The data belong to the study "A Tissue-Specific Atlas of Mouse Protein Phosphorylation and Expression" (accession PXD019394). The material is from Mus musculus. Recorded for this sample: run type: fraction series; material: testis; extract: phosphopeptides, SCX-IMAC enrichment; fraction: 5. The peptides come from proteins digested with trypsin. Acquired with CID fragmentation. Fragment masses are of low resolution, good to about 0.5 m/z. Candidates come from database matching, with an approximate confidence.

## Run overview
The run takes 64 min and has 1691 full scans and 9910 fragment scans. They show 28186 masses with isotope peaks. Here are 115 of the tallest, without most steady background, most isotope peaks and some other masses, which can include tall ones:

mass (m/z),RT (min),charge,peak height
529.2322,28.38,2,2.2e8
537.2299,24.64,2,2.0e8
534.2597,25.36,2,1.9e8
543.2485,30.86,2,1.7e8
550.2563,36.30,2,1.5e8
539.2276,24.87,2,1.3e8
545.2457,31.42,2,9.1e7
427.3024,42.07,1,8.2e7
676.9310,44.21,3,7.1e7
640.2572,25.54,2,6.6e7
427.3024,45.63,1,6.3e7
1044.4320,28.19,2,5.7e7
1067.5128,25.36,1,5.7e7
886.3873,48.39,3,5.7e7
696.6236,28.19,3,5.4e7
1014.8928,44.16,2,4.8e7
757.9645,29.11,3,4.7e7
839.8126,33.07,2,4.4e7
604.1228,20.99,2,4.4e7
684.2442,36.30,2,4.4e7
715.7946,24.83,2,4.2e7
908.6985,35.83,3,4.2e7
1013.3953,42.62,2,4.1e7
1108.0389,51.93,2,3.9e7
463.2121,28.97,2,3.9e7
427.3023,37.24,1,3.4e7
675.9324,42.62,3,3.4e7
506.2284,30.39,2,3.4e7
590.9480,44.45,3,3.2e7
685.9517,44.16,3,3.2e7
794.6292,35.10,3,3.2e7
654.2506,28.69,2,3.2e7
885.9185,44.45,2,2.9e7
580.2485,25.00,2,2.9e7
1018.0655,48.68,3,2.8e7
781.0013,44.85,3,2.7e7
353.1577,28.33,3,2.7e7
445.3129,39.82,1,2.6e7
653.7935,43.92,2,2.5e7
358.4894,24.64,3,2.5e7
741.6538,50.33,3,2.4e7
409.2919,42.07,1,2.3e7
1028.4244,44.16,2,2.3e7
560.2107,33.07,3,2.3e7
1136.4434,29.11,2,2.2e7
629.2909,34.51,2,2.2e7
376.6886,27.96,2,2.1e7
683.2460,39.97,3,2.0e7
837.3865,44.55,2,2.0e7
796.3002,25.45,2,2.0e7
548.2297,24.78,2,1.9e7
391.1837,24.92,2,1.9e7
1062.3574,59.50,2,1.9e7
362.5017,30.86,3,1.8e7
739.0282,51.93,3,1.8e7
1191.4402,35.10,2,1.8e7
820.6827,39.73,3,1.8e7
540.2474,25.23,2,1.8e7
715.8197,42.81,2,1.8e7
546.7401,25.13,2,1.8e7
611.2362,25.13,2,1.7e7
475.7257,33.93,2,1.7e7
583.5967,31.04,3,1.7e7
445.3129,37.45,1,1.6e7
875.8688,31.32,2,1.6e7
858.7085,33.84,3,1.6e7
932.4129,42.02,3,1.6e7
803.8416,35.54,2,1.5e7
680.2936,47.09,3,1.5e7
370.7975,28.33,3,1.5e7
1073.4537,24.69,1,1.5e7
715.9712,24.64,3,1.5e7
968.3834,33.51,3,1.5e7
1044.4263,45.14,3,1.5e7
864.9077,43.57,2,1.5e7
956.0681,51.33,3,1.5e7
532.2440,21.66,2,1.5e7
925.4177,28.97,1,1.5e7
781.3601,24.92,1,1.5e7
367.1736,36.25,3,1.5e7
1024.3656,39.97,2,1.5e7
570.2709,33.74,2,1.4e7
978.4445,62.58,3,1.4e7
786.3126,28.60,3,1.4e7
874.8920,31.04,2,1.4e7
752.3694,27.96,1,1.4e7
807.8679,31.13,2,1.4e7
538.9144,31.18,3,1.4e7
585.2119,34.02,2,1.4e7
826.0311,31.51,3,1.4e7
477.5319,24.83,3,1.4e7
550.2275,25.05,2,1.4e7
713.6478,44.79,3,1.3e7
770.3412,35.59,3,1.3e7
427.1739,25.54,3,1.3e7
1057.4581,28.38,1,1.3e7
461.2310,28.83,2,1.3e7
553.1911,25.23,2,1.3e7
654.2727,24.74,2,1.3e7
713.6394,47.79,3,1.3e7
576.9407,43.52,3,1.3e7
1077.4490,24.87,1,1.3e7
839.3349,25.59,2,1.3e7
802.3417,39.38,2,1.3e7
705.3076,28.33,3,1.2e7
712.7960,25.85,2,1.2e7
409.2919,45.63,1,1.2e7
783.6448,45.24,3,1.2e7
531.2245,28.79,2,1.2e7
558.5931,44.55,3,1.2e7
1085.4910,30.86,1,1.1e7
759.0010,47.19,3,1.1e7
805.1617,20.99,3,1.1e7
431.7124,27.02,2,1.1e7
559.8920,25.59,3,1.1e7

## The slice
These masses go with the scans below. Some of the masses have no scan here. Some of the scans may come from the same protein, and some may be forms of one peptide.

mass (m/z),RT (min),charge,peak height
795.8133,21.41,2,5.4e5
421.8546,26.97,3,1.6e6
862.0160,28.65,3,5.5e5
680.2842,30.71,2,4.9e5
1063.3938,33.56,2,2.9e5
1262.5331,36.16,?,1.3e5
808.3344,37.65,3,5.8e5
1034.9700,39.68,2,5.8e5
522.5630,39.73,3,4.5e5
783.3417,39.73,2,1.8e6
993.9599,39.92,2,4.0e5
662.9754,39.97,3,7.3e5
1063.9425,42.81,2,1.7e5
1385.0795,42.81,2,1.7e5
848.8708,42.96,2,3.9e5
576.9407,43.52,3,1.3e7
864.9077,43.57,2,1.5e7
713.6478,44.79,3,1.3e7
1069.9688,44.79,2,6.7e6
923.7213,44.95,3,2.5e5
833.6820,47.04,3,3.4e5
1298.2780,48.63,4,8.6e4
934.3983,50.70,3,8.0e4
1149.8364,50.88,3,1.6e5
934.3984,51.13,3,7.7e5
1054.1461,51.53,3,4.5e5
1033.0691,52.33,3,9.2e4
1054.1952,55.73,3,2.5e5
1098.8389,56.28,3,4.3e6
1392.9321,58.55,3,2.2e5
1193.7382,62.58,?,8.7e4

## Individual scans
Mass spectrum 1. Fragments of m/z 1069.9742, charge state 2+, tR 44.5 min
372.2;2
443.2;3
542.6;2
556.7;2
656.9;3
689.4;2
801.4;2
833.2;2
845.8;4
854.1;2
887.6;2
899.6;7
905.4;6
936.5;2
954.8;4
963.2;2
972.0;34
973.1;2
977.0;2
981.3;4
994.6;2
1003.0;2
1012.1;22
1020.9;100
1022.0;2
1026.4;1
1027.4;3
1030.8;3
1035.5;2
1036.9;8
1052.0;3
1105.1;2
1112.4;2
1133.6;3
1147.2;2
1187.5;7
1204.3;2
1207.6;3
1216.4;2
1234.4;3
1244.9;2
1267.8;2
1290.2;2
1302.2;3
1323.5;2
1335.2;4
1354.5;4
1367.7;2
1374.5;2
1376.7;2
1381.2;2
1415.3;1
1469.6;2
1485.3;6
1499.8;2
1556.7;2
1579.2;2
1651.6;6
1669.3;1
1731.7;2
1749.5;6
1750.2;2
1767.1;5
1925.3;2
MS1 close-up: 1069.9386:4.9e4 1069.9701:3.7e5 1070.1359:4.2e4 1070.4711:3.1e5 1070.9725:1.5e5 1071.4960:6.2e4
Fragment annotation: 1020.9 is precursor-H3PO4²⁺ | 899.6 is y(15)²⁺ | 1187.5 is y(10) | 1749.5 is b(15)-H2O | 905.4 is y(8) | 1234.4 is b(10) | 443.2 is b(4) | 1204.3 is y(11)-H3PO4 | 689.4 is y(6) | 1469.6 is y(12) | 801.4 is y(7)-NH3 | 372.2 is y(3)
Proposed peptides:
  IVETINS(+79.97)DS(+79.97)DSEFGIPKK (confidence 0.95)
Source protein: DNA topoisomerase 2-beta (Top2b, Q64511)

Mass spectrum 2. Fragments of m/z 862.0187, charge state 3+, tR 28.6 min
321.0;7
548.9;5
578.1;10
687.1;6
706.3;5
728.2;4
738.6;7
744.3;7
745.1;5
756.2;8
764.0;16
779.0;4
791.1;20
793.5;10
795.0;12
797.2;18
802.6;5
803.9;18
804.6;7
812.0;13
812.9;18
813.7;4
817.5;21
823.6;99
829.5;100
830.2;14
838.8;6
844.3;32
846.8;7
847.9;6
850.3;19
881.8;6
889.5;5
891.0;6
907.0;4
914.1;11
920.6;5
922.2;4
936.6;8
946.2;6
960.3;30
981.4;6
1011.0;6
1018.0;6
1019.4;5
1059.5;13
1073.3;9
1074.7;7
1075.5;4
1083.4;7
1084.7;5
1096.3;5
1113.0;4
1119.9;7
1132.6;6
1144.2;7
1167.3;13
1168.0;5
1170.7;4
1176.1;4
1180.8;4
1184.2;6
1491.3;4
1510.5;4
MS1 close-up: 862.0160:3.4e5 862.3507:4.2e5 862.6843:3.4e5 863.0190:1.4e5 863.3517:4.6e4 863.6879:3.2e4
Fragment annotation: 829.5 is precursor-H3PO4³⁺ | 960.3 is y(8) | 812.9 is b(14)²⁺ | 803.9 is b(14)-H2O²⁺ | 764.0 is b(14)-H3PO4²⁺ | 1059.5 is b(18)-H2O²⁺ | 1167.3 is b(20)-H2O²⁺ or b(20)-NH3²⁺ | 578.1 is y(5) | 793.5 is y(13)²⁺ | 1073.3 is y(9) | 756.2 is b(13)²⁺ | 321.0 is y(3) | 1083.4 is b(19)-H3PO4²⁺ | 891.0 is b(16)-H3PO4²⁺ | 981.4 is b(9)-H2O | 1132.6 is b(19)²⁺ | 1019.4 is b(18)-H3PO4²⁺ | 1096.3 is b(10)-H2O | 706.3 is y(6) | 1176.1 is b(20)²⁺ | 1170.7 is b(21)-H3PO4²⁺
Proposed peptides:
  EAEQGEQKVDS(+79.97)TELS(+79.97)SQEQSSK (confidence 0.60)
  EAEQGEQKVDS(+79.97)TELSS(+79.97)QEQSSK (confidence 0.20)
  EAEQGEQKVDST(+79.97)ELS(+79.97)SQEQSSK (confidence 0.15)
Source protein: Acrosomal protein KIAA1210 (Kiaa1210, E9Q0C6)

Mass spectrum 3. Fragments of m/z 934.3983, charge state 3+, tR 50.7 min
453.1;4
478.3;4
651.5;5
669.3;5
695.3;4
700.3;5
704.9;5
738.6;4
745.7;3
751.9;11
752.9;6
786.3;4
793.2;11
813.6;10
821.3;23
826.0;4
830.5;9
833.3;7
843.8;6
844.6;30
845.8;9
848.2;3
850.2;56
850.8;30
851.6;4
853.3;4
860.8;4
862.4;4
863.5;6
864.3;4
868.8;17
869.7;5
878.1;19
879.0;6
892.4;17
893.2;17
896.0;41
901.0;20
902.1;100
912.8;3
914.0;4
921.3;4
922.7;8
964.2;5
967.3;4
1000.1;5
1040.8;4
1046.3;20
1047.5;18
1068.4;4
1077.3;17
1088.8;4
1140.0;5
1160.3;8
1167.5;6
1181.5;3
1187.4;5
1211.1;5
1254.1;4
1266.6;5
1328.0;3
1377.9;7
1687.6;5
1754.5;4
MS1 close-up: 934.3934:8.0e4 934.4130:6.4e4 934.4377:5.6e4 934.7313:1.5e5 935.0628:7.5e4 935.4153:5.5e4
Fragment annotation: 902.1 is precursor-H3PO4³⁺ | 892.4 is y(17)²⁺ | 1077.3 is y(21)²⁺ | 793.2 is y(23)³⁺ | 833.3 is b(8)-H3PO4 | 700.3 is y(6) | 1000.1 is y(19)²⁺ | 1140.0 is y(23)-H3PO4²⁺ | 1181.5 is y(11)
Proposed peptides:
  S(+79.97)PC(+57.02)GS(+79.97)PGQSPPTGYSILSPAHFSGPR (confidence 0.90)
  S(+79.97)PC(+57.02)GSPGQS(+79.97)PPTGYSILSPAHFSGPR (confidence 0.05)
Source protein: Hdc homolog, cell cycle regulator (Heca, Q3V1N5)

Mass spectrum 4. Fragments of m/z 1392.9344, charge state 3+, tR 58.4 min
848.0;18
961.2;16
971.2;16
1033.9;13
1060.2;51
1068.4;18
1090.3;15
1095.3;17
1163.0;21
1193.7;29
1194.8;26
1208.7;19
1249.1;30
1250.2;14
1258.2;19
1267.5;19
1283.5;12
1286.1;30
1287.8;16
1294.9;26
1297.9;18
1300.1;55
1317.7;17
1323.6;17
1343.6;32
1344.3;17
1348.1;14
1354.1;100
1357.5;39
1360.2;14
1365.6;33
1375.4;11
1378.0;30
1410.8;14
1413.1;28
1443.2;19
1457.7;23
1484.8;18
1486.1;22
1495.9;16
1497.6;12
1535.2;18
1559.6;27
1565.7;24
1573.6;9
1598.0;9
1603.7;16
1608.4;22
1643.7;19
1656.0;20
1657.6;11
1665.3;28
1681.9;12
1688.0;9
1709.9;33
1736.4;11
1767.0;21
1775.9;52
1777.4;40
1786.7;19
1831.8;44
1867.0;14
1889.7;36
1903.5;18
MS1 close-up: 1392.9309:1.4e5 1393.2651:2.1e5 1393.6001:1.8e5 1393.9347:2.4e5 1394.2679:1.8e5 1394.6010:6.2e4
Fragment annotation: 1775.9 is y(30)²⁺ | 1060.2 is y(18)²⁺ | 1357.5 is y(12) | 1889.7 is y(32)²⁺ | 1559.6 is b(28)-H3PO4²⁺ | 1643.7 is b(15) | 1267.5 is y(21)²⁺ | 1535.2 is b(27)-H2O²⁺ | 1603.7 is y(27)²⁺ | 1497.6 is y(25)²⁺ or b(14)-NH3 | 1283.5 is b(22)²⁺ or y(22)-H3PO4²⁺
Proposed peptides:
  DPSVDITQDLVDESEEERFDDMSS(+79.97)PGLELPSC(+57.02)ELSR (confidence 0.60)
  DPSVDITQDLVDESEEERFDDMS(+79.97)SPGLELPSC(+57.02)ELSR (confidence 0.15)
  DPSVDITQDLVDES(+79.97)EEERFDDMSSPGLELPSC(+57.02)ELSR (confidence 0.15)
Source protein: Serine/threonine-protein phosphatase 4 regulatory subunit 3A (Ppp4r3a, Q6P2K6)

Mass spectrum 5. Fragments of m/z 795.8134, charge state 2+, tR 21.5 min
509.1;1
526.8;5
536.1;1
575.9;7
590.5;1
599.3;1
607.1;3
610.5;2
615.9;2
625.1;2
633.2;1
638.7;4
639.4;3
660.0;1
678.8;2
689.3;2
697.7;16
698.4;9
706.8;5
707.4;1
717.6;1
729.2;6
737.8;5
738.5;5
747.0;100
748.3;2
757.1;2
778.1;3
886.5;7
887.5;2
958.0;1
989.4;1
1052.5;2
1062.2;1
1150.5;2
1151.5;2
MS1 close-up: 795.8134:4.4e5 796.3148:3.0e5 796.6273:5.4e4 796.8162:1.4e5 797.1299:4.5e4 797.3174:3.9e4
Fragment annotation: 747.0 is precursor-H3PO4²⁺ | 575.9 is y(10)²⁺ | 886.5 is y(8) | 526.8 is y(10)-H3PO4²⁺ | 607.1 is b(6)-H3PO4 | 887.5 is y(8) M+1 | 1052.5 is y(10)-H3PO4
Proposed peptides:
  SEGS(+79.97)PS(+79.97)PRQESAAK (confidence 0.80)
  S(+79.97)EGSPS(+79.97)PRQESAAK (confidence 0.10)
Source protein: Mitogen-activated protein kinase kinase kinase kinase 4 (Map4k4, P97820)

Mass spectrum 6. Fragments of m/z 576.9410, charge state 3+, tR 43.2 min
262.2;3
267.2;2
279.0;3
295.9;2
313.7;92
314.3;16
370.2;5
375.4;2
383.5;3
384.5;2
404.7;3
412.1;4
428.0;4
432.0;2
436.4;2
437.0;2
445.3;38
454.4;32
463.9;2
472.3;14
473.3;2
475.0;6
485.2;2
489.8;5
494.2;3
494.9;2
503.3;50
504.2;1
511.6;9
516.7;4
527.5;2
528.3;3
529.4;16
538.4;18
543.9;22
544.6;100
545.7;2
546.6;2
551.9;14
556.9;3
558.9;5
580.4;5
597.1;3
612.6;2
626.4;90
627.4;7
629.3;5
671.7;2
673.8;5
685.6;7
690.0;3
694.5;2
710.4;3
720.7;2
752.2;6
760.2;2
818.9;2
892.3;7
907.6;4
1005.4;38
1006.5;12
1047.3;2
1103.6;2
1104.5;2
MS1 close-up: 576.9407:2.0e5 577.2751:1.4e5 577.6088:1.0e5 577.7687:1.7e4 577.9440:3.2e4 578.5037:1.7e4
Fragment annotation: 544.6 is precursor-H3PO4³⁺ | 313.7 is y(6)²⁺ | 626.4 is y(6) | 503.3 is b(9)-H3PO4²⁺ | 1005.4 is b(9)-H3PO4 | 529.4 is y(5) | 472.3 is y(4) | 551.9 is b(10)-H3PO4²⁺ | 1006.5 is b(9)-H3PO4 M+1 | 511.6 is y(9)²⁺ | 892.3 is b(8)-H3PO4 | 685.6 is b(13)-H3PO4²⁺ | 627.4 is y(6) M+1 | 370.2 is y(7)²⁺ | 673.8 is y(12)²⁺ | 580.4 is b(11)-H3PO4²⁺ | 412.1 is b(7)²⁺ | 383.5 is b(3) | 262.2 is y(2) | 404.7 is y(8)-H3PO4²⁺ | 1103.6 is b(9) | 473.3 is y(4) M+1
Proposed peptides:
  LLRS(+79.97)SADS(+79.97)LPGPISR (confidence 0.55)
  LLRSS(+79.97)ADS(+79.97)LPGPISR (confidence 0.40)
Source protein: Nuclear receptor coactivator 5 (Ncoa5, Q91W39)

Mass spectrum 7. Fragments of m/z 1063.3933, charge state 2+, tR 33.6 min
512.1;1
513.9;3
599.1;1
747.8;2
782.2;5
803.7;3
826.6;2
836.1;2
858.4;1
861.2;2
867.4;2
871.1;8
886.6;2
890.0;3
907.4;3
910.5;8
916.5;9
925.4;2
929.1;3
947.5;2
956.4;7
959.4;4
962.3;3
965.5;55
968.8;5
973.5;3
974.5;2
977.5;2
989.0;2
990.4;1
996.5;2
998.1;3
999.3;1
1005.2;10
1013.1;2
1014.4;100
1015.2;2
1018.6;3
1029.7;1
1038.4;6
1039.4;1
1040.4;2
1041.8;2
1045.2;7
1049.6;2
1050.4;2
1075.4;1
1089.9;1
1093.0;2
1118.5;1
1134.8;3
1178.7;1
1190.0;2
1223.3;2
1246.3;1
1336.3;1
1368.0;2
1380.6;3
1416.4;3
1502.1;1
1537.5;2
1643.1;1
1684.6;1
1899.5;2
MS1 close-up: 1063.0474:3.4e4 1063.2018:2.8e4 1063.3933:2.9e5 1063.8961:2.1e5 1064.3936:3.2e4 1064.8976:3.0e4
Fragment annotation: none
Proposed peptides: not identified

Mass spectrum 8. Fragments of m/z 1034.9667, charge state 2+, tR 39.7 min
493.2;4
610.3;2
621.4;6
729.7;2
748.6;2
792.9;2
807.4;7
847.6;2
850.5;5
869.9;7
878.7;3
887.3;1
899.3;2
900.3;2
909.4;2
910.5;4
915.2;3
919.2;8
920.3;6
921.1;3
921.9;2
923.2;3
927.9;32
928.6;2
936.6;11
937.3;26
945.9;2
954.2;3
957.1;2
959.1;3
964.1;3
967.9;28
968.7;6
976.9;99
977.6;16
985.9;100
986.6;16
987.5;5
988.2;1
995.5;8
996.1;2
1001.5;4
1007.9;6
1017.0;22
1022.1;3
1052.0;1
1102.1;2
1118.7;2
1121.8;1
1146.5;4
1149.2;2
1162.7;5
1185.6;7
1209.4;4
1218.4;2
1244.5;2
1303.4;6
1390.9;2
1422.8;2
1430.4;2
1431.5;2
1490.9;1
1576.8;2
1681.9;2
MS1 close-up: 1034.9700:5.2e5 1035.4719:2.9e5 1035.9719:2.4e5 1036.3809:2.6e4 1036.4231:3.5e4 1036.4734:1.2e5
Fragment annotation: 985.9 is precursor-H3PO4²⁺ | 927.9 is y(17)²⁺ | 919.2 is y(17)-H2O²⁺ | 807.4 is y(8) | 621.4 is y(6) | 1162.7 is y(11) | 850.5 is y(16)-H3PO4²⁺ | 493.2 is y(5) | 923.2 is b(9)-H3PO4
Proposed peptides:
  LTGSTS(+79.97)S(+79.97)LNKLSVQSSGSR (confidence 0.25)
  LTGS(+79.97)TSS(+79.97)LNKLSVQSSGSR (confidence 0.20)
  LTGS(+79.97)TS(+79.97)SLNKLSVQSSGSR (confidence 0.15)
  LTGST(+79.97)SS(+79.97)LNKLSVQSSGSR (confidence 0.10)
  none of these (confidence 0.30)
Source protein: Exocyst complex component 1 (Exoc1, Q8R3S6), if the peptide is right

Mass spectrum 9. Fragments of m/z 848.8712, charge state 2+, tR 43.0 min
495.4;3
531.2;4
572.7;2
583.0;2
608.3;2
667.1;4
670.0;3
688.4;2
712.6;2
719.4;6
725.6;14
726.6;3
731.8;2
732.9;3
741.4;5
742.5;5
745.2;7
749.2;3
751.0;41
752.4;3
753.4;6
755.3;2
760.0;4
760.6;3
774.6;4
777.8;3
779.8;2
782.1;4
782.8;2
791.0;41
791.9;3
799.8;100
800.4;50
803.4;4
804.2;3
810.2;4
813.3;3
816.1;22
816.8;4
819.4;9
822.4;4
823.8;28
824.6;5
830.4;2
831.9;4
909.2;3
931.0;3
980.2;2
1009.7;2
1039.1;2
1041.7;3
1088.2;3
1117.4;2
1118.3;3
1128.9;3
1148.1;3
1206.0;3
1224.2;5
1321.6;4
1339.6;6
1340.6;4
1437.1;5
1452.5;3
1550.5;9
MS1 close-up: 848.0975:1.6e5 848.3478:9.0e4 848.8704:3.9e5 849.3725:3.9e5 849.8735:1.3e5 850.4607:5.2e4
Fragment annotation: 799.8 is precursor-H3PO4²⁺ | 1550.5 is b(12) | 1339.6 is b(11)-H3PO4 | 531.2 is b(4) | 1340.6 is b(11)-H3PO4 M+1 | 1452.5 is b(12)-H3PO4
Proposed peptides:
  FLNRSS(+79.97)QES(+79.97)LDIK (confidence 0.40)
  FLNRS(+79.97)SQES(+79.97)LDIK (confidence 0.35)
  FLNRS(+79.97)S(+79.97)QESLDIK (confidence 0.10)
Source protein: Ribosomal protein S6 kinase delta-1 (Rps6kc1, Q8BLK9)

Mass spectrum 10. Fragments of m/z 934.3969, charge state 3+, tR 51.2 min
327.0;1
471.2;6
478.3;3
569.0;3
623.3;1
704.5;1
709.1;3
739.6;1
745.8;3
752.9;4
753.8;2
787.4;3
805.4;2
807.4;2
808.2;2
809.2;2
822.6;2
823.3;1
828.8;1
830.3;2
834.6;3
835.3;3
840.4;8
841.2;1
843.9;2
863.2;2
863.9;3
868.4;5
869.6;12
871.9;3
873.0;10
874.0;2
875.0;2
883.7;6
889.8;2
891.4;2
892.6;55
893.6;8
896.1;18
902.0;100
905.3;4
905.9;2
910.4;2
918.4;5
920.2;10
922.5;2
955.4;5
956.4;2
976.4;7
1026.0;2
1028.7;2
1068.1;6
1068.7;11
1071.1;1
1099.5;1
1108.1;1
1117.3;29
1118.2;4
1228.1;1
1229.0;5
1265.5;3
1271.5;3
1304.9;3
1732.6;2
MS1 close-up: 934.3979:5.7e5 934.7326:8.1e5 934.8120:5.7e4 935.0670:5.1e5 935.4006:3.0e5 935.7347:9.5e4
Fragment annotation: 902.0 is precursor-H3PO4³⁺ | 892.6 is y(17)²⁺ | 1117.3 is y(21)²⁺ | 1068.7 is y(20)²⁺ | 920.2 is b(9)-H3PO4 | 873.0 is y(24)³⁺ or y(25)-H3PO4³⁺ | 840.4 is y(24)-H3PO4³⁺ | 976.4 is y(18)²⁺ | 471.2 is b(5)-H3PO4 | 1068.1 is y(21)-H3PO4²⁺ | 1229.0 is y(23)²⁺ | 868.4 is y(8) | 955.4 is y(9) | 918.4 is b(18)-H3PO4²⁺ | 905.3 is y(25)³⁺ | 569.0 is b(5) | 1304.9 is b(25)-H2O²⁺ | 843.9 is y(16)²⁺ | 956.4 is y(9) M+1
Proposed peptides:
  SPC(+57.02)GS(+79.97)PGQS(+79.97)PPTGYSILSPAHFSGPR (confidence 0.40)
  S(+79.97)PC(+57.02)GSPGQS(+79.97)PPTGYSILSPAHFSGPR (confidence 0.40)
  none of these (confidence 0.20)
Source protein: Hdc homolog, cell cycle regulator (Heca, Q3V1N5), if the peptide is right

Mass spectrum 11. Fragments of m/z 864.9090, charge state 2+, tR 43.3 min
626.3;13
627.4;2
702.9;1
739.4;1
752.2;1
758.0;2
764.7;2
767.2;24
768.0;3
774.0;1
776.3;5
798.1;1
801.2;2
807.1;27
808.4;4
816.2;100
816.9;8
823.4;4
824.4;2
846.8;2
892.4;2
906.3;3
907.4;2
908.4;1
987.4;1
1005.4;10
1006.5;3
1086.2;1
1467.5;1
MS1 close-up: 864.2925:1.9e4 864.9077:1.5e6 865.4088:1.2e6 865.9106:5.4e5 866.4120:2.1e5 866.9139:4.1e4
Fragment annotation: 816.2 is precursor-H3PO4²⁺ | 626.3 is y(6) | 1005.4 is b(9)-H3PO4 | 823.4 is b(7) | 906.3 is y(8) | 1006.5 is b(9)-H3PO4 M+1 | 627.4 is y(6) M+1 | 824.4 is b(7) M+1 | 907.4 is y(8) M+1 | 892.4 is b(8)-H3PO4
Proposed peptides:
  LLRSS(+79.97)ADS(+79.97)LPGPISR (confidence 0.45)
  LLRS(+79.97)SADS(+79.97)LPGPISR (confidence 0.45)
Source protein: Nuclear receptor coactivator 5 (Ncoa5, Q91W39)

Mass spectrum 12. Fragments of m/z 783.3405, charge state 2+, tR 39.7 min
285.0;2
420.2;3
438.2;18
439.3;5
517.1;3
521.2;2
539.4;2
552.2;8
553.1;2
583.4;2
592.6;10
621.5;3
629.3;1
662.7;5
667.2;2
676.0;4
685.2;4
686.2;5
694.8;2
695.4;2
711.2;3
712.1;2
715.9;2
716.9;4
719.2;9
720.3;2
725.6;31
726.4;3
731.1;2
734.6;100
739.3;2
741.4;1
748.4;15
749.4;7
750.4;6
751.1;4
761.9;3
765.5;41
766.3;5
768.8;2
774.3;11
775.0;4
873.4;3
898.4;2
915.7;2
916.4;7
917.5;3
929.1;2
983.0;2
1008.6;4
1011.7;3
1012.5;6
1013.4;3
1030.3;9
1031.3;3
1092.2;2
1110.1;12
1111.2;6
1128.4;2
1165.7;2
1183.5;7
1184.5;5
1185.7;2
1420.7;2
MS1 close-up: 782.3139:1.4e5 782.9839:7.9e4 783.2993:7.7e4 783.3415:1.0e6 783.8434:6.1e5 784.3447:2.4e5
Fragment annotation: 734.6 is precursor-H3PO4²⁺ | 438.2 is y(4) | 774.3 is precursor-H2O²⁺ | 592.6 is y(11)²⁺ | 719.2 is b(8)-H3PO4 | 1030.3 is b(11)-H3PO4 | 552.2 is b(7)-H3PO4 | 1183.5 is y(11) | 916.4 is y(8) | 1012.5 is y(9)-NH3 | 676.0 is y(12)²⁺ | 1013.4 is y(9)-NH3 M+1 | 917.5 is y(8) M+1 | 420.2 is y(4)-H2O | 1031.3 is b(11)-H3PO4 M+1 | 1128.4 is b(11) | 898.4 is y(8)-H2O | 539.4 is y(5) | 285.0 is b(4)-H3PO4 | 553.1 is b(7)-H3PO4 M+1 | 720.3 is b(8)-H3PO4 M+1
Proposed peptides:
  GSAS(+79.97)PGLS(+79.97)PLTPGHK (confidence 0.95)
Source protein: Telomere-associated protein RIF1 (Rif1, Q6PR54)

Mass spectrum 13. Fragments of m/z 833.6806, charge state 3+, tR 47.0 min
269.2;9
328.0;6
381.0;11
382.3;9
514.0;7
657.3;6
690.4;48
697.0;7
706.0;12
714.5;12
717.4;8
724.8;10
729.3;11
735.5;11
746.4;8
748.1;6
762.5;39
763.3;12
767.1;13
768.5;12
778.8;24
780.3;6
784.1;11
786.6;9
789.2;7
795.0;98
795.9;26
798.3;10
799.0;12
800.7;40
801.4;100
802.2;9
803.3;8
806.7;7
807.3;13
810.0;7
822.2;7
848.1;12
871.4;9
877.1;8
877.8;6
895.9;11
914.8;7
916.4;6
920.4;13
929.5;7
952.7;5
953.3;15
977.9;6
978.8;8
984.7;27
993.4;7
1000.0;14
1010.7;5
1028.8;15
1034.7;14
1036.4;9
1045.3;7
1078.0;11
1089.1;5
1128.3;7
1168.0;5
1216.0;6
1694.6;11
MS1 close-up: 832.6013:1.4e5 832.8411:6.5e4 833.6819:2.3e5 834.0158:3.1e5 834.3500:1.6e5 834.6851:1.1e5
Fragment annotation: 801.4 is precursor-H3PO4³⁺ | 690.4 is y(6) | 1028.8 is y(19)-H3PO4²⁺ | 920.4 is y(16)²⁺ | 706.0 is b(13)-H3PO4²⁺ | 763.3 is b(14)-H3PO4²⁺ | 381.0 is y(3) | 729.3 is b(7)-H2O or y(20)-H3PO4³⁺ | 871.4 is y(16)-H3PO4²⁺ | 877.1 is y(15)²⁺ | 1128.3 is b(21)-H3PO4²⁺ | 806.7 is b(15)-H3PO4²⁺ | 977.9 is y(17)²⁺ | 328.0 is b(3)-H2O | 1168.0 is b(21)-H2O²⁺
Proposed peptides:
  ESEAQDSVS(+79.97)RGS(+79.97)DDSVPVISFK (confidence 0.40)
  ESEAQDSVSRGS(+79.97)DDS(+79.97)VPVISFK (confidence 0.30)
  ESEAQDSVS(+79.97)RGSDDS(+79.97)VPVISFK (confidence 0.10)
  ESEAQDS(+79.97)VSRGS(+79.97)DDSVPVISFK (confidence 0.05)
Source protein: Ribosomal protein S6 kinase delta-1 (Rps6kc1, Q8BLK9)

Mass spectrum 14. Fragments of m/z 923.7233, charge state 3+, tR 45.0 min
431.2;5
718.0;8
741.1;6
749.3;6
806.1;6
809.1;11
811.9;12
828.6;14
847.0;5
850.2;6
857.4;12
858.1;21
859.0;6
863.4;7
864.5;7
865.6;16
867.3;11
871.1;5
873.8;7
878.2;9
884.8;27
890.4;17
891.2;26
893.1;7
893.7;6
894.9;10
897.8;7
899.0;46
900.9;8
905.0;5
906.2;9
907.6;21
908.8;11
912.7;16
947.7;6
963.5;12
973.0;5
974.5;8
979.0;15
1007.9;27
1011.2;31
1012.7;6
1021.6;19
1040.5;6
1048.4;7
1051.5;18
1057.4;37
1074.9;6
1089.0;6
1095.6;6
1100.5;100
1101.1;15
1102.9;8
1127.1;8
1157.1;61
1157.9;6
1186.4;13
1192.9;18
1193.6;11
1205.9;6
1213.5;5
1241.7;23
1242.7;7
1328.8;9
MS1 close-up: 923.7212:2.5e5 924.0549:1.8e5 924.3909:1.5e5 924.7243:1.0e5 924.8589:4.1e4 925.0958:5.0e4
Fragment annotation: 1100.5 is y(19)²⁺ | 1157.1 is y(20)²⁺ | 1057.4 is y(18)²⁺ | 1007.9 is y(18)-H3PO4²⁺ | 891.2 is precursor-H3PO4³⁺ | 907.6 is y(15)²⁺ | 1021.6 is y(17)²⁺ | 1051.5 is y(19)-H3PO4²⁺ | 828.6 is b(16)²⁺ or y(22)³⁺ | 718.0 is y(13)-H3PO4²⁺ | 947.7 is y(8) | 1213.5 is y(21)²⁺
Proposed peptides:
  ASQGLISAVENS(+79.97)ESDSS(+79.97)EAKEEVSR (confidence 0.10)
  ASQGLISAVENS(+79.97)ES(+79.97)DSSEAKEEVSR (confidence 0.10)
  ASQGLISAVENSES(+79.97)DSS(+79.97)EAKEEVSR (confidence 0.10)
  ASQGLISAVENS(+79.97)ESDS(+79.97)SEAKEEVSR (confidence 0.10)
  none of these (confidence 0.60)
Source protein: Telomere-associated protein RIF1 (Rif1, Q6PR54), if the peptide is right

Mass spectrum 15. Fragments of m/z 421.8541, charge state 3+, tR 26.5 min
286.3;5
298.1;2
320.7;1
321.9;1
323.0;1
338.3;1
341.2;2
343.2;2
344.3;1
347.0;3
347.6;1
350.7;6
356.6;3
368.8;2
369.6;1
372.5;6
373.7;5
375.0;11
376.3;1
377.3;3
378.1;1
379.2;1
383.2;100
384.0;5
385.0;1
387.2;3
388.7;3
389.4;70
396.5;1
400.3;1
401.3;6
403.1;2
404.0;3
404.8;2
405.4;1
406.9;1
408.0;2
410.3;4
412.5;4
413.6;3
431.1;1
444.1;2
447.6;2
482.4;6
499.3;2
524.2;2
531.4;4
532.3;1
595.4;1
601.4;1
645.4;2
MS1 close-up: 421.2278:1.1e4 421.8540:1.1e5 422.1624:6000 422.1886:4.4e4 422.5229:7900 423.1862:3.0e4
Fragment annotation: 389.4 is precursor-H3PO4³⁺ | 375.0 is y(3) | 482.4 is y(8)-H3PO4²⁺ | 286.3 is y(5)²⁺ | 531.4 is y(8)²⁺
Proposed peptides:
  TTS(+79.97)RS(+79.97)PVLSR (confidence 0.75)
  T(+79.97)TSRS(+79.97)PVLSR (confidence 0.10)
  TTS(+79.97)RSPVLS(+79.97)R (confidence 0.05)
Source protein: Mitogen-activated protein kinase kinase kinase kinase 4 (Map4k4, P97820)

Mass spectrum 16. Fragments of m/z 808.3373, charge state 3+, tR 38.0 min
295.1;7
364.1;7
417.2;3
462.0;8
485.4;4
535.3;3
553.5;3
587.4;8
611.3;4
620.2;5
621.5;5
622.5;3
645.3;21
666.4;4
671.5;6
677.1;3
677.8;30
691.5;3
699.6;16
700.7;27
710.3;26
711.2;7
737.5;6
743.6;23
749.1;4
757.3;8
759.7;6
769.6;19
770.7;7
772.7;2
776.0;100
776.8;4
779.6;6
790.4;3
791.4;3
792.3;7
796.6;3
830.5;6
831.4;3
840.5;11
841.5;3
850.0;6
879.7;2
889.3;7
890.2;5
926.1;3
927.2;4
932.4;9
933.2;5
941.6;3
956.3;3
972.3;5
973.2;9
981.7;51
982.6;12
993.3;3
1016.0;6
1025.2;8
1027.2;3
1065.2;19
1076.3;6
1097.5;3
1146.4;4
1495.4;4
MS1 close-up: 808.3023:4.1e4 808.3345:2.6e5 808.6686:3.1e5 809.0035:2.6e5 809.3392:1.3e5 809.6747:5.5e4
Fragment annotation: 776.0 is precursor-H3PO4³⁺ | 981.7 is y(18)²⁺ | 677.8 is y(19)-H3PO4³⁺ | 710.3 is y(19)³⁺ | 645.3 is b(6)-H3PO4 | 1065.2 is y(19)²⁺ | 699.6 is y(13)²⁺ | 840.5 is y(16)-H3PO4²⁺ | 932.4 is y(18)-H3PO4²⁺ | 1025.2 is b(8) | 587.4 is y(10)²⁺ | 462.0 is b(3) | 757.3 is y(14)²⁺ | 889.3 is y(16)²⁺ | 364.1 is b(3)-H3PO4 | 295.1 is b(2) | 830.5 is y(7) | 1016.0 is y(19)-H3PO4²⁺ | 671.5 is y(12)²⁺ | 927.2 is b(8)-H3PO4 | 1495.4 is b(14)-H3PO4 | 1146.4 is y(20)²⁺ | 1097.5 is y(20)-H3PO4²⁺ | 831.4 is y(7) M+1
Proposed peptides:
  MYS(+79.97)PSPS(+79.97)DGPASQQPLPNHPR (confidence 0.70)
  MYS(+79.97)PS(+79.97)PSDGPASQQPLPNHPR (confidence 0.25)
Source protein: Protein transport protein Sec16A (Sec16a, E9QAT4)

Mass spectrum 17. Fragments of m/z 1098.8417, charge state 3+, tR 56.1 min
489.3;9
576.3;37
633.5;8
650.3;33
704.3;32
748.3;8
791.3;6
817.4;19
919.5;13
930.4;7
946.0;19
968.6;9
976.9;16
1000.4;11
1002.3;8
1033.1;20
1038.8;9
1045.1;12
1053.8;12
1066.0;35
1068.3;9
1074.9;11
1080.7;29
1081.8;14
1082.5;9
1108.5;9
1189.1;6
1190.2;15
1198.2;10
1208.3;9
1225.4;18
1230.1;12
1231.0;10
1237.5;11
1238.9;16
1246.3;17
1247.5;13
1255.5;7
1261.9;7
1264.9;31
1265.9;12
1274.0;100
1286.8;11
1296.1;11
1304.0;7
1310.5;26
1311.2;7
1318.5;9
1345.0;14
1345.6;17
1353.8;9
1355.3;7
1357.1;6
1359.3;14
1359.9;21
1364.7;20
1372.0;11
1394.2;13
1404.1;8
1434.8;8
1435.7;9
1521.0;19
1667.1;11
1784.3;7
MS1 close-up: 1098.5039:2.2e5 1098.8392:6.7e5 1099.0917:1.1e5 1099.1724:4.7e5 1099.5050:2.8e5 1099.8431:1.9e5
Fragment annotation: 1274.0 is y(25)²⁺ | 576.3 is y(6) | 1066.0 is precursor-H3PO4³⁺ | 650.3 is b(7)-H3PO4 | 704.3 is y(7) | 1264.9 is y(25)-H2O²⁺ or y(25)-NH3²⁺ | 1310.5 is b(26)-H3PO4²⁺ | 1359.9 is b(26)²⁺ | 1033.1 is b(21)-H3PO4²⁺ | 817.4 is y(8) | 1225.4 is y(24)²⁺ | 976.9 is b(20)-H3PO4²⁺ | 1238.9 is b(24)²⁺ | 1190.2 is b(24)-H3PO4²⁺ | 1394.2 is b(27)-H2O²⁺ | 1230.1 is b(24)-H2O²⁺ | 1296.1 is b(25)²⁺ | 1286.8 is b(25)-H2O²⁺ | 489.3 is y(5) | 1108.5 is b(11)-H3PO4 | 748.3 is b(7) | 1355.3 is y(26)-H2O²⁺ | 930.4 is y(9)
Proposed peptides:
  HSVTAAT(+79.97)PPPS(+79.97)PTSGESGDLLSNLLQSPSSAK at M+1 (confidence 0.25)
  HSVTAATPPPS(+79.97)PTSGES(+79.97)GDLLSNLLQSPSSAK at M+1 (confidence 0.10)
  HSVTAAT(+79.97)PPPSPTSGES(+79.97)GDLLSNLLQSPSSAK at M+1 (confidence 0.10)
  HS(+79.97)VTAATPPPS(+79.97)PTSGESGDLLSNLLQSPSSAK at M+1 (confidence 0.05)
  none of these (confidence 0.50)
Source protein: Exportin-6 (Xpo6, Q924Z6), if the peptide is right

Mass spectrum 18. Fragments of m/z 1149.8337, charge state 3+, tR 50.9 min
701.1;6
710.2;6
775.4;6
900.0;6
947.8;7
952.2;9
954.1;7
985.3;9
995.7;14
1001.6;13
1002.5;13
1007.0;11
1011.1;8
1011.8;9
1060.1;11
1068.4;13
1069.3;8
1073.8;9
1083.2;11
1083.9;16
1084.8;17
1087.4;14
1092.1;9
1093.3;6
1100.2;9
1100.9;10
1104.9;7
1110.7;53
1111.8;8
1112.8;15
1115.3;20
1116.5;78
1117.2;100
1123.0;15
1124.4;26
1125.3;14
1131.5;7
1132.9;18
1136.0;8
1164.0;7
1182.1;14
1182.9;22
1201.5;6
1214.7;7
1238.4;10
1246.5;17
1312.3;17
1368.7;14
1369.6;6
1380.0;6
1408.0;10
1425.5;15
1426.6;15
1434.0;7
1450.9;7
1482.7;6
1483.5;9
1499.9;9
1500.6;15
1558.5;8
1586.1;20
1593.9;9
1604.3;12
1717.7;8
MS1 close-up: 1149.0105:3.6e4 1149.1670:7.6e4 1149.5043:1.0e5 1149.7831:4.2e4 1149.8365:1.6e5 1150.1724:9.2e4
Fragment annotation: 1116.5 is precursor-H3PO4³⁺ | 1586.1 is b(29)²⁺ | 1132.9 is y(21)²⁺ | 1246.5 is y(23)²⁺ | 1312.3 is y(24)²⁺ | 1368.7 is y(25)²⁺ | 1182.1 is y(22)²⁺ | 1001.6 is y(9) | 1068.4 is y(20)²⁺ | 1011.8 is y(19)²⁺ | 1499.9 is b(27)²⁺ | 1073.8 is b(19)²⁺ | 954.1 is y(18)-H2O²⁺ | 1450.9 is b(27)-H3PO4²⁺ | 775.4 is y(7) | 1482.7 is y(27)²⁺ | 710.2 is b(6)
Proposed peptides:
  NAS(+79.97)ELDLMEVQNPVTHDDGNANPEEVVGDTR at M+2 (confidence 0.30)
  NAS(+79.97)ELDLMEVQNPVTHDDGNAN(+0.98)PEEVVGDTR at M+1 (confidence 0.30)
  NAS(+79.97)ELDLMEVQN(+0.98)PVTHDDGNANPEEVVGDTR at M+1 (confidence 0.10)
  NAS(+79.97)ELDLMEVQ(+0.98)NPVTHDDGNANPEEVVGDTR at M+1 (confidence 0.10)
  none of these (confidence 0.20)
Source protein: Predicted gene 10058 (Gm14632, Q62478)

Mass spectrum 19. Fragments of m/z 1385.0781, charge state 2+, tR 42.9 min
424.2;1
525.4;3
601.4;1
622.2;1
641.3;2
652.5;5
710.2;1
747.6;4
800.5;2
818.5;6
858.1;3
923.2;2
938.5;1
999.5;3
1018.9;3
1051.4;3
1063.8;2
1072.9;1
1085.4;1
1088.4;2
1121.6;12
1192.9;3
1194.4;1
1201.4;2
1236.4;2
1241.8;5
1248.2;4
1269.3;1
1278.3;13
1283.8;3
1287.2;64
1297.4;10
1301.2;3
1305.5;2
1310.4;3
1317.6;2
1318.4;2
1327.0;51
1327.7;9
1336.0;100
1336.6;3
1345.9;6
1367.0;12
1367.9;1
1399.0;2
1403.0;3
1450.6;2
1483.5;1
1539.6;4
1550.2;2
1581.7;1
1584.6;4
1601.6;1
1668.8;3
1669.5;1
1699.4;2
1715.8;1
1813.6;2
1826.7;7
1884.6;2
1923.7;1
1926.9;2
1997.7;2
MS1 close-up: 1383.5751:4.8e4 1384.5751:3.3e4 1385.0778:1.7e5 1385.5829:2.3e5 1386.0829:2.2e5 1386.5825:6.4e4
Fragment annotation: 1336.0 is precursor-H3PO4²⁺ | 1367.0 is b(13) | 1121.6 is y(10) | 1297.4 is y(23)-H2O²⁺ | 818.5 is y(7) | 747.6 is y(6) | 1051.4 is y(19)-H3PO4²⁺ | 923.2 is y(16)-H3PO4²⁺ | 1601.6 is y(14)-H3PO4 | 1715.8 is y(15)-H3PO4 | 1367.9 is b(13) M+1
Proposed peptides:
  ASQGLISAVENS(+79.97)ES(+79.97)DSSEAKEEVSR (confidence 0.40)
  ASQGLISAVENSES(+79.97)DS(+79.97)SEAKEEVSR (confidence 0.10)
  ASQGLISAVENS(+79.97)ESDS(+79.97)SEAKEEVSR (confidence 0.10)
  ASQGLISAVENSES(+79.97)DSS(+79.97)EAKEEVSR (confidence 0.05)
  none of these (confidence 0.35)
Source protein: Telomere-associated protein RIF1 (Rif1, Q6PR54), if the peptide is right

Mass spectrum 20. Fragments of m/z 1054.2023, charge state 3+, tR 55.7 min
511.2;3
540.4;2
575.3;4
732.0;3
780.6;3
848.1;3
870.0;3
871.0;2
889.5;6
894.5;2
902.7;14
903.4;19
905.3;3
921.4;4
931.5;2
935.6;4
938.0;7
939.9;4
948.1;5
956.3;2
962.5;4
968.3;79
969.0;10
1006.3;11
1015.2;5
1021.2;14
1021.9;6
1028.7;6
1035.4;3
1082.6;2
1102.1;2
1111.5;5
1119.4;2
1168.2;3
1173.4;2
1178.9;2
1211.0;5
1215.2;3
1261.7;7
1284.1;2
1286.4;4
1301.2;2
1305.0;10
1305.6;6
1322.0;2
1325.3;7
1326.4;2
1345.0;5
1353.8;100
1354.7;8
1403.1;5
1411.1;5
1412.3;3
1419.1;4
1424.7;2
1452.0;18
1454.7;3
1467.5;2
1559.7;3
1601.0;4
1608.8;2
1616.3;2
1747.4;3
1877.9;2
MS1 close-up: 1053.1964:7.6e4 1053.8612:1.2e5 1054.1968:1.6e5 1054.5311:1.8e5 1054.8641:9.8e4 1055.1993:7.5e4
Fragment annotation: 1353.8 is y(25)²⁺ | 968.3 is y(27)³⁺ | 1452.0 is y(27)²⁺ | 1021.2 is precursor-H3PO4³⁺ | 902.7 is y(15)²⁺ | 1006.3 is y(28)³⁺ | 1305.0 is y(24)²⁺ or y(25)-H3PO4²⁺ | 938.0 is y(16)²⁺ | 1261.7 is y(23)²⁺ | 1601.0 is b(17) | 780.6 is y(13)²⁺ | 1559.7 is y(13) | 1877.9 is y(17)-H3PO4
Proposed peptides:
  SGLPVPSTSISSATAEDDVS(+79.97)PKMNLPLPLR at M+1 (confidence 0.60)
  SGLPVPSTSISSATAEDDVS(+79.97)PKMN(+0.98)LPLPLR (confidence 0.30)
Source protein: Acrosomal protein KIAA1210 (Kiaa1210, E9Q0C6)

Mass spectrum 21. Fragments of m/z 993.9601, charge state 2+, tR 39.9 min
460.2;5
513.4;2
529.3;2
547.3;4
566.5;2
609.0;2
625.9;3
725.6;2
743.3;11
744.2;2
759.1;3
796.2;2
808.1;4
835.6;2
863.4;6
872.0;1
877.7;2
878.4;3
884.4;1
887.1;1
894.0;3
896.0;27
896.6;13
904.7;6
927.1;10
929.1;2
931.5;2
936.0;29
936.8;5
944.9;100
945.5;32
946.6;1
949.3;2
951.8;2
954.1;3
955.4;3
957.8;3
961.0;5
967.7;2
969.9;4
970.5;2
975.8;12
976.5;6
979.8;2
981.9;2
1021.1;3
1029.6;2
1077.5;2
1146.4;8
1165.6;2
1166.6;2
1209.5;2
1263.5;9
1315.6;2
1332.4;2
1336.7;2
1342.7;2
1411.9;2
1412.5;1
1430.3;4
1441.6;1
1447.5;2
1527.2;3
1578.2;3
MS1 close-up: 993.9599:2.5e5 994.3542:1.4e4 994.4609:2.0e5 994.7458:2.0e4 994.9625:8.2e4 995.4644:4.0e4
Fragment annotation: 944.9 is precursor-H3PO4²⁺ | 743.3 is y(7) | 1263.5 is y(11) | 1146.4 is b(10)-H3PO4 | 460.2 is y(4) | 547.3 is y(5) | 1166.6 is y(10) | 1165.6 is y(11)-H3PO4 | 744.2 is y(7) M+1 | 931.5 is b(8)-H2O | 1342.7 is b(12)-H3PO4 | 1077.5 is b(9)
Proposed peptides:
  MLQALS(+79.97)PKQS(+79.97)PVSSPTR (confidence 0.98)
Source protein: Choline-phosphate cytidylyltransferase B (Pcyt1b, Q811Q9)

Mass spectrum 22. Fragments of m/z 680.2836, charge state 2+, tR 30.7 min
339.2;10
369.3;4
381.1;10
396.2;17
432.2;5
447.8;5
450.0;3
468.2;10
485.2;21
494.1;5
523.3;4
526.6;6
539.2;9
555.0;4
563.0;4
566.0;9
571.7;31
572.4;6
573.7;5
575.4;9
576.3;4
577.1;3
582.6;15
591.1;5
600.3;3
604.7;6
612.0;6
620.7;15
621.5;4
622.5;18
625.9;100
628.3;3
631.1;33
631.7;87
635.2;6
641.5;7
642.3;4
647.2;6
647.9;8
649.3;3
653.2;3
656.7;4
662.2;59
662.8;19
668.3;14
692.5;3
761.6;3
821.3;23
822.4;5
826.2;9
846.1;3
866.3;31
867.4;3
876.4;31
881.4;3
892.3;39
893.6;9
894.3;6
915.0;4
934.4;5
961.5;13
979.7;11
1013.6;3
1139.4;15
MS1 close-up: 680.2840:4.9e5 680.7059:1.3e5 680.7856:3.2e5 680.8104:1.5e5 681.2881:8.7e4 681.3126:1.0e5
Fragment annotation: 631.7 is precursor-H3PO4²⁺ | 892.3 is b(8) | 866.3 is y(8) | 571.7 is b(11)-H3PO4²⁺ | 821.3 is b(7) | 396.2 is b(4)-H3PO4 | 1139.4 is b(10) | 620.7 is b(11)²⁺ | 668.3 is y(6) | 961.5 is b(9)-H2O or y(9)-H2O | 979.7 is y(9) or b(9) | 381.1 is y(3) or b(3) | 468.2 is y(4) | 539.2 is y(5) | 494.1 is b(4) | 822.4 is b(7) M+1 | 867.4 is y(8) M+1 | 881.4 is b(9)-H3PO4
Proposed peptides:
  RGS(+79.97)LPTEASC(+57.02)TT (confidence 0.98)
Source protein: Isoform 2 of Synaptopodin (Synpo, Q8CC35-2) (or a close relative)

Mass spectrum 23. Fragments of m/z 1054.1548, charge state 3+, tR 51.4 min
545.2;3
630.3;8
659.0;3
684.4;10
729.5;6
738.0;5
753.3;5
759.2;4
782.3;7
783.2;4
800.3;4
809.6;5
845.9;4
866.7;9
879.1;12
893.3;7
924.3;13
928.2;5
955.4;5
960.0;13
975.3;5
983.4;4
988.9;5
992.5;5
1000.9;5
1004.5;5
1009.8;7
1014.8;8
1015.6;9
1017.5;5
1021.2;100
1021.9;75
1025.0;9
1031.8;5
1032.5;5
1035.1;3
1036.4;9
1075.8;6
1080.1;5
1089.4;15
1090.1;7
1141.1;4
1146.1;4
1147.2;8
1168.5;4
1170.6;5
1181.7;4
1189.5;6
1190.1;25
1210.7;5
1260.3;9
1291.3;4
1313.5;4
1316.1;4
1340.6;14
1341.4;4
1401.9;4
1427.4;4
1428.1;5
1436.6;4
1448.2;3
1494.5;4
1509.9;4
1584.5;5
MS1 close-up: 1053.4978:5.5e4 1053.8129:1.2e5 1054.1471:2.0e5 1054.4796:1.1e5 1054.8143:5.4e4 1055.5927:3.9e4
Fragment annotation: 1021.2 is precursor-H3PO4³⁺ | 1089.4 is y(20)²⁺ | 1340.6 is y(25)²⁺ | 960.0 is y(27)-H2O³⁺ | 924.3 is y(17)²⁺ | 879.1 is y(7) | 684.4 is b(7)-H3PO4 | 866.7 is y(16)²⁺ | 630.3 is y(11)²⁺ | 782.3 is b(7) | 1189.5 is y(22)²⁺ | 992.5 is y(8) | 1141.1 is b(22)²⁺ | 1146.1 is y(21)²⁺ | 783.2 is b(7) M+1 | 1313.5 is b(12) | 1448.2 is y(27)²⁺ | 545.2 is y(4)
Proposed peptides:
  S(+79.97)PTDSDVSLDSEDSGLKSPGILGYNIC(+57.02)PR at M+1 (confidence 0.85)
  SPTDS(+79.97)DVSLDSEDSGLKSPGILGYNIC(+57.02)PR at M+1 (confidence 0.10)
Source protein: Isoform 2 of Synaptopodin (Synpo, Q8CC35-2) (or a close relative)

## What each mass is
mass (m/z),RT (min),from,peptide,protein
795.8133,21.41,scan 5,SEGS(+79.97)PS(+79.97)PRQESAAK (site uncertain),Map4k4
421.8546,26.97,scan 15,TTS(+79.97)RS(+79.97)PVLSR (site uncertain),Map4k4
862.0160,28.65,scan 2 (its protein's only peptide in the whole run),EAEQGEQKVDS(+79.97)TELS(+79.97)SQEQSSK (site uncertain),Kiaa1210 (rests on one peptide)
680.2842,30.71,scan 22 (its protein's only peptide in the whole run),RGS(+79.97)LPTEASC(+57.02)TT,Synpo (or a close relative) (rests on one peptide)
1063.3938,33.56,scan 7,not assigned,-
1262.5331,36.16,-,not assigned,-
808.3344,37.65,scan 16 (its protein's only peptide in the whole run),MYS(+79.97)PSPS(+79.97)DGPASQQPLPNHPR (site uncertain),Sec16a (rests on one peptide)
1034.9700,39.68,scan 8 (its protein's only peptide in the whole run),LTGSTS(+79.97)S(+79.97)LNKLSVQSSGSR (only a guess),"Exoc1, if the peptide is right (rests on one peptide)"
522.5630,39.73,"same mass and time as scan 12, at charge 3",GSAS(+79.97)PGLS(+79.97)PLTPGHK,Rif1
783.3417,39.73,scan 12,GSAS(+79.97)PGLS(+79.97)PLTPGHK,Rif1
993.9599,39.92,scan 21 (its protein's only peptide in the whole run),MLQALS(+79.97)PKQS(+79.97)PVSSPTR,Pcyt1b (rests on one peptide)
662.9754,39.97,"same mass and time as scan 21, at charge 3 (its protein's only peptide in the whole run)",MLQALS(+79.97)PKQS(+79.97)PVSSPTR,Pcyt1b (rests on one peptide)
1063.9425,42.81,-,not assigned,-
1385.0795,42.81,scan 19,ASQGLISAVENS(+79.97)ES(+79.97)DSSEAKEEVSR (only a guess),"Rif1, if the peptide is right"
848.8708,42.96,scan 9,FLNRSS(+79.97)QES(+79.97)LDIK (site uncertain),Rps6kc1
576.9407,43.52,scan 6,LLRS(+79.97)SADS(+79.97)LPGPISR (site uncertain),Ncoa5
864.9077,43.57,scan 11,LLRSS(+79.97)ADS(+79.97)LPGPISR (site uncertain),Ncoa5
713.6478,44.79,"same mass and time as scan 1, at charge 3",IVETINS(+79.97)DS(+79.97)DSEFGIPKK,Top2b
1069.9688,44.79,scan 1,IVETINS(+79.97)DS(+79.97)DSEFGIPKK,Top2b
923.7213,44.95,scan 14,ASQGLISAVENS(+79.97)ESDSS(+79.97)EAKEEVSR (only a guess),"Rif1, if the peptide is right"
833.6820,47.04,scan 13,ESEAQDSVS(+79.97)RGS(+79.97)DDSVPVISFK (site uncertain),Rps6kc1
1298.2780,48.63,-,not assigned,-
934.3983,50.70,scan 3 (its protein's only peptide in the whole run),S(+79.97)PC(+57.02)GS(+79.97)PGQSPPTGYSILSPAHFSGPR (site uncertain),Heca (rests on one peptide)
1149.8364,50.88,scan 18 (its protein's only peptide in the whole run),NAS(+79.97)ELDLMEVQNPVTHDDGNANPEEVVGDTR at M+2 (uncertain),Predicted gene 10058 (Q62478) (rests on one peptide)
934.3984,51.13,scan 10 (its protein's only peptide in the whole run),SPC(+57.02)GS(+79.97)PGQS(+79.97)PPTGYSILSPAHFSGPR (only a guess),"Heca, if the peptide is right (rests on one peptide)"
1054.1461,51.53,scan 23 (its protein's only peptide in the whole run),S(+79.97)PTDSDVSLDSEDSGLKSPGILGYNIC(+57.02)PR at M+1 (site uncertain),Synpo (or a close relative) (rests on one peptide)
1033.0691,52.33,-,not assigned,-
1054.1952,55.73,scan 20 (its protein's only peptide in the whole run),SGLPVPSTSISSATAEDDVS(+79.97)PKMNLPLPLR at M+1 (uncertain),Kiaa1210 (rests on one peptide)
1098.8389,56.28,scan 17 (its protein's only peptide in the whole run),HSVTAAT(+79.97)PPPS(+79.97)PTSGESGDLLSNLLQSPSSAK at M+1 (only a guess),"Xpo6, if the peptide is right (rests on one peptide)"
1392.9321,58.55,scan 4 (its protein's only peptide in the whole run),DPSVDITQDLVDESEEERFDDMSS(+79.97)PGLELPSC(+57.02)ELSR (site uncertain),Ppp4r3a (rests on one peptide)
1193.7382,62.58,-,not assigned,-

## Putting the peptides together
- Scans 2 and 20: 2 peptides of Acrosomal protein KIAA1210 (Kiaa1210, E9Q0C6). These scans cover residues 239-260 and 474-503 of its 1637 residues.
- Scans 5 and 15: 2 peptides of Mitogen-activated protein kinase kinase kinase kinase 4 (Map4k4, P97820). These scans cover residues 617-626 and 703-716 of its 1233 residues.
- Scans 9 and 13: 2 peptides of Ribosomal protein S6 kinase delta-1 (Rps6kc1, Q8BLK9). These scans cover residues 418-430 and 647-668 of its 1056 residues.
- Scans 22 and 23: 2 peptides of Isoform 2 of Synaptopodin (Synpo, Q8CC35-2). These scans cover residues 852-880 and 890-901 of its 901 residues. Each could also come from a close relative.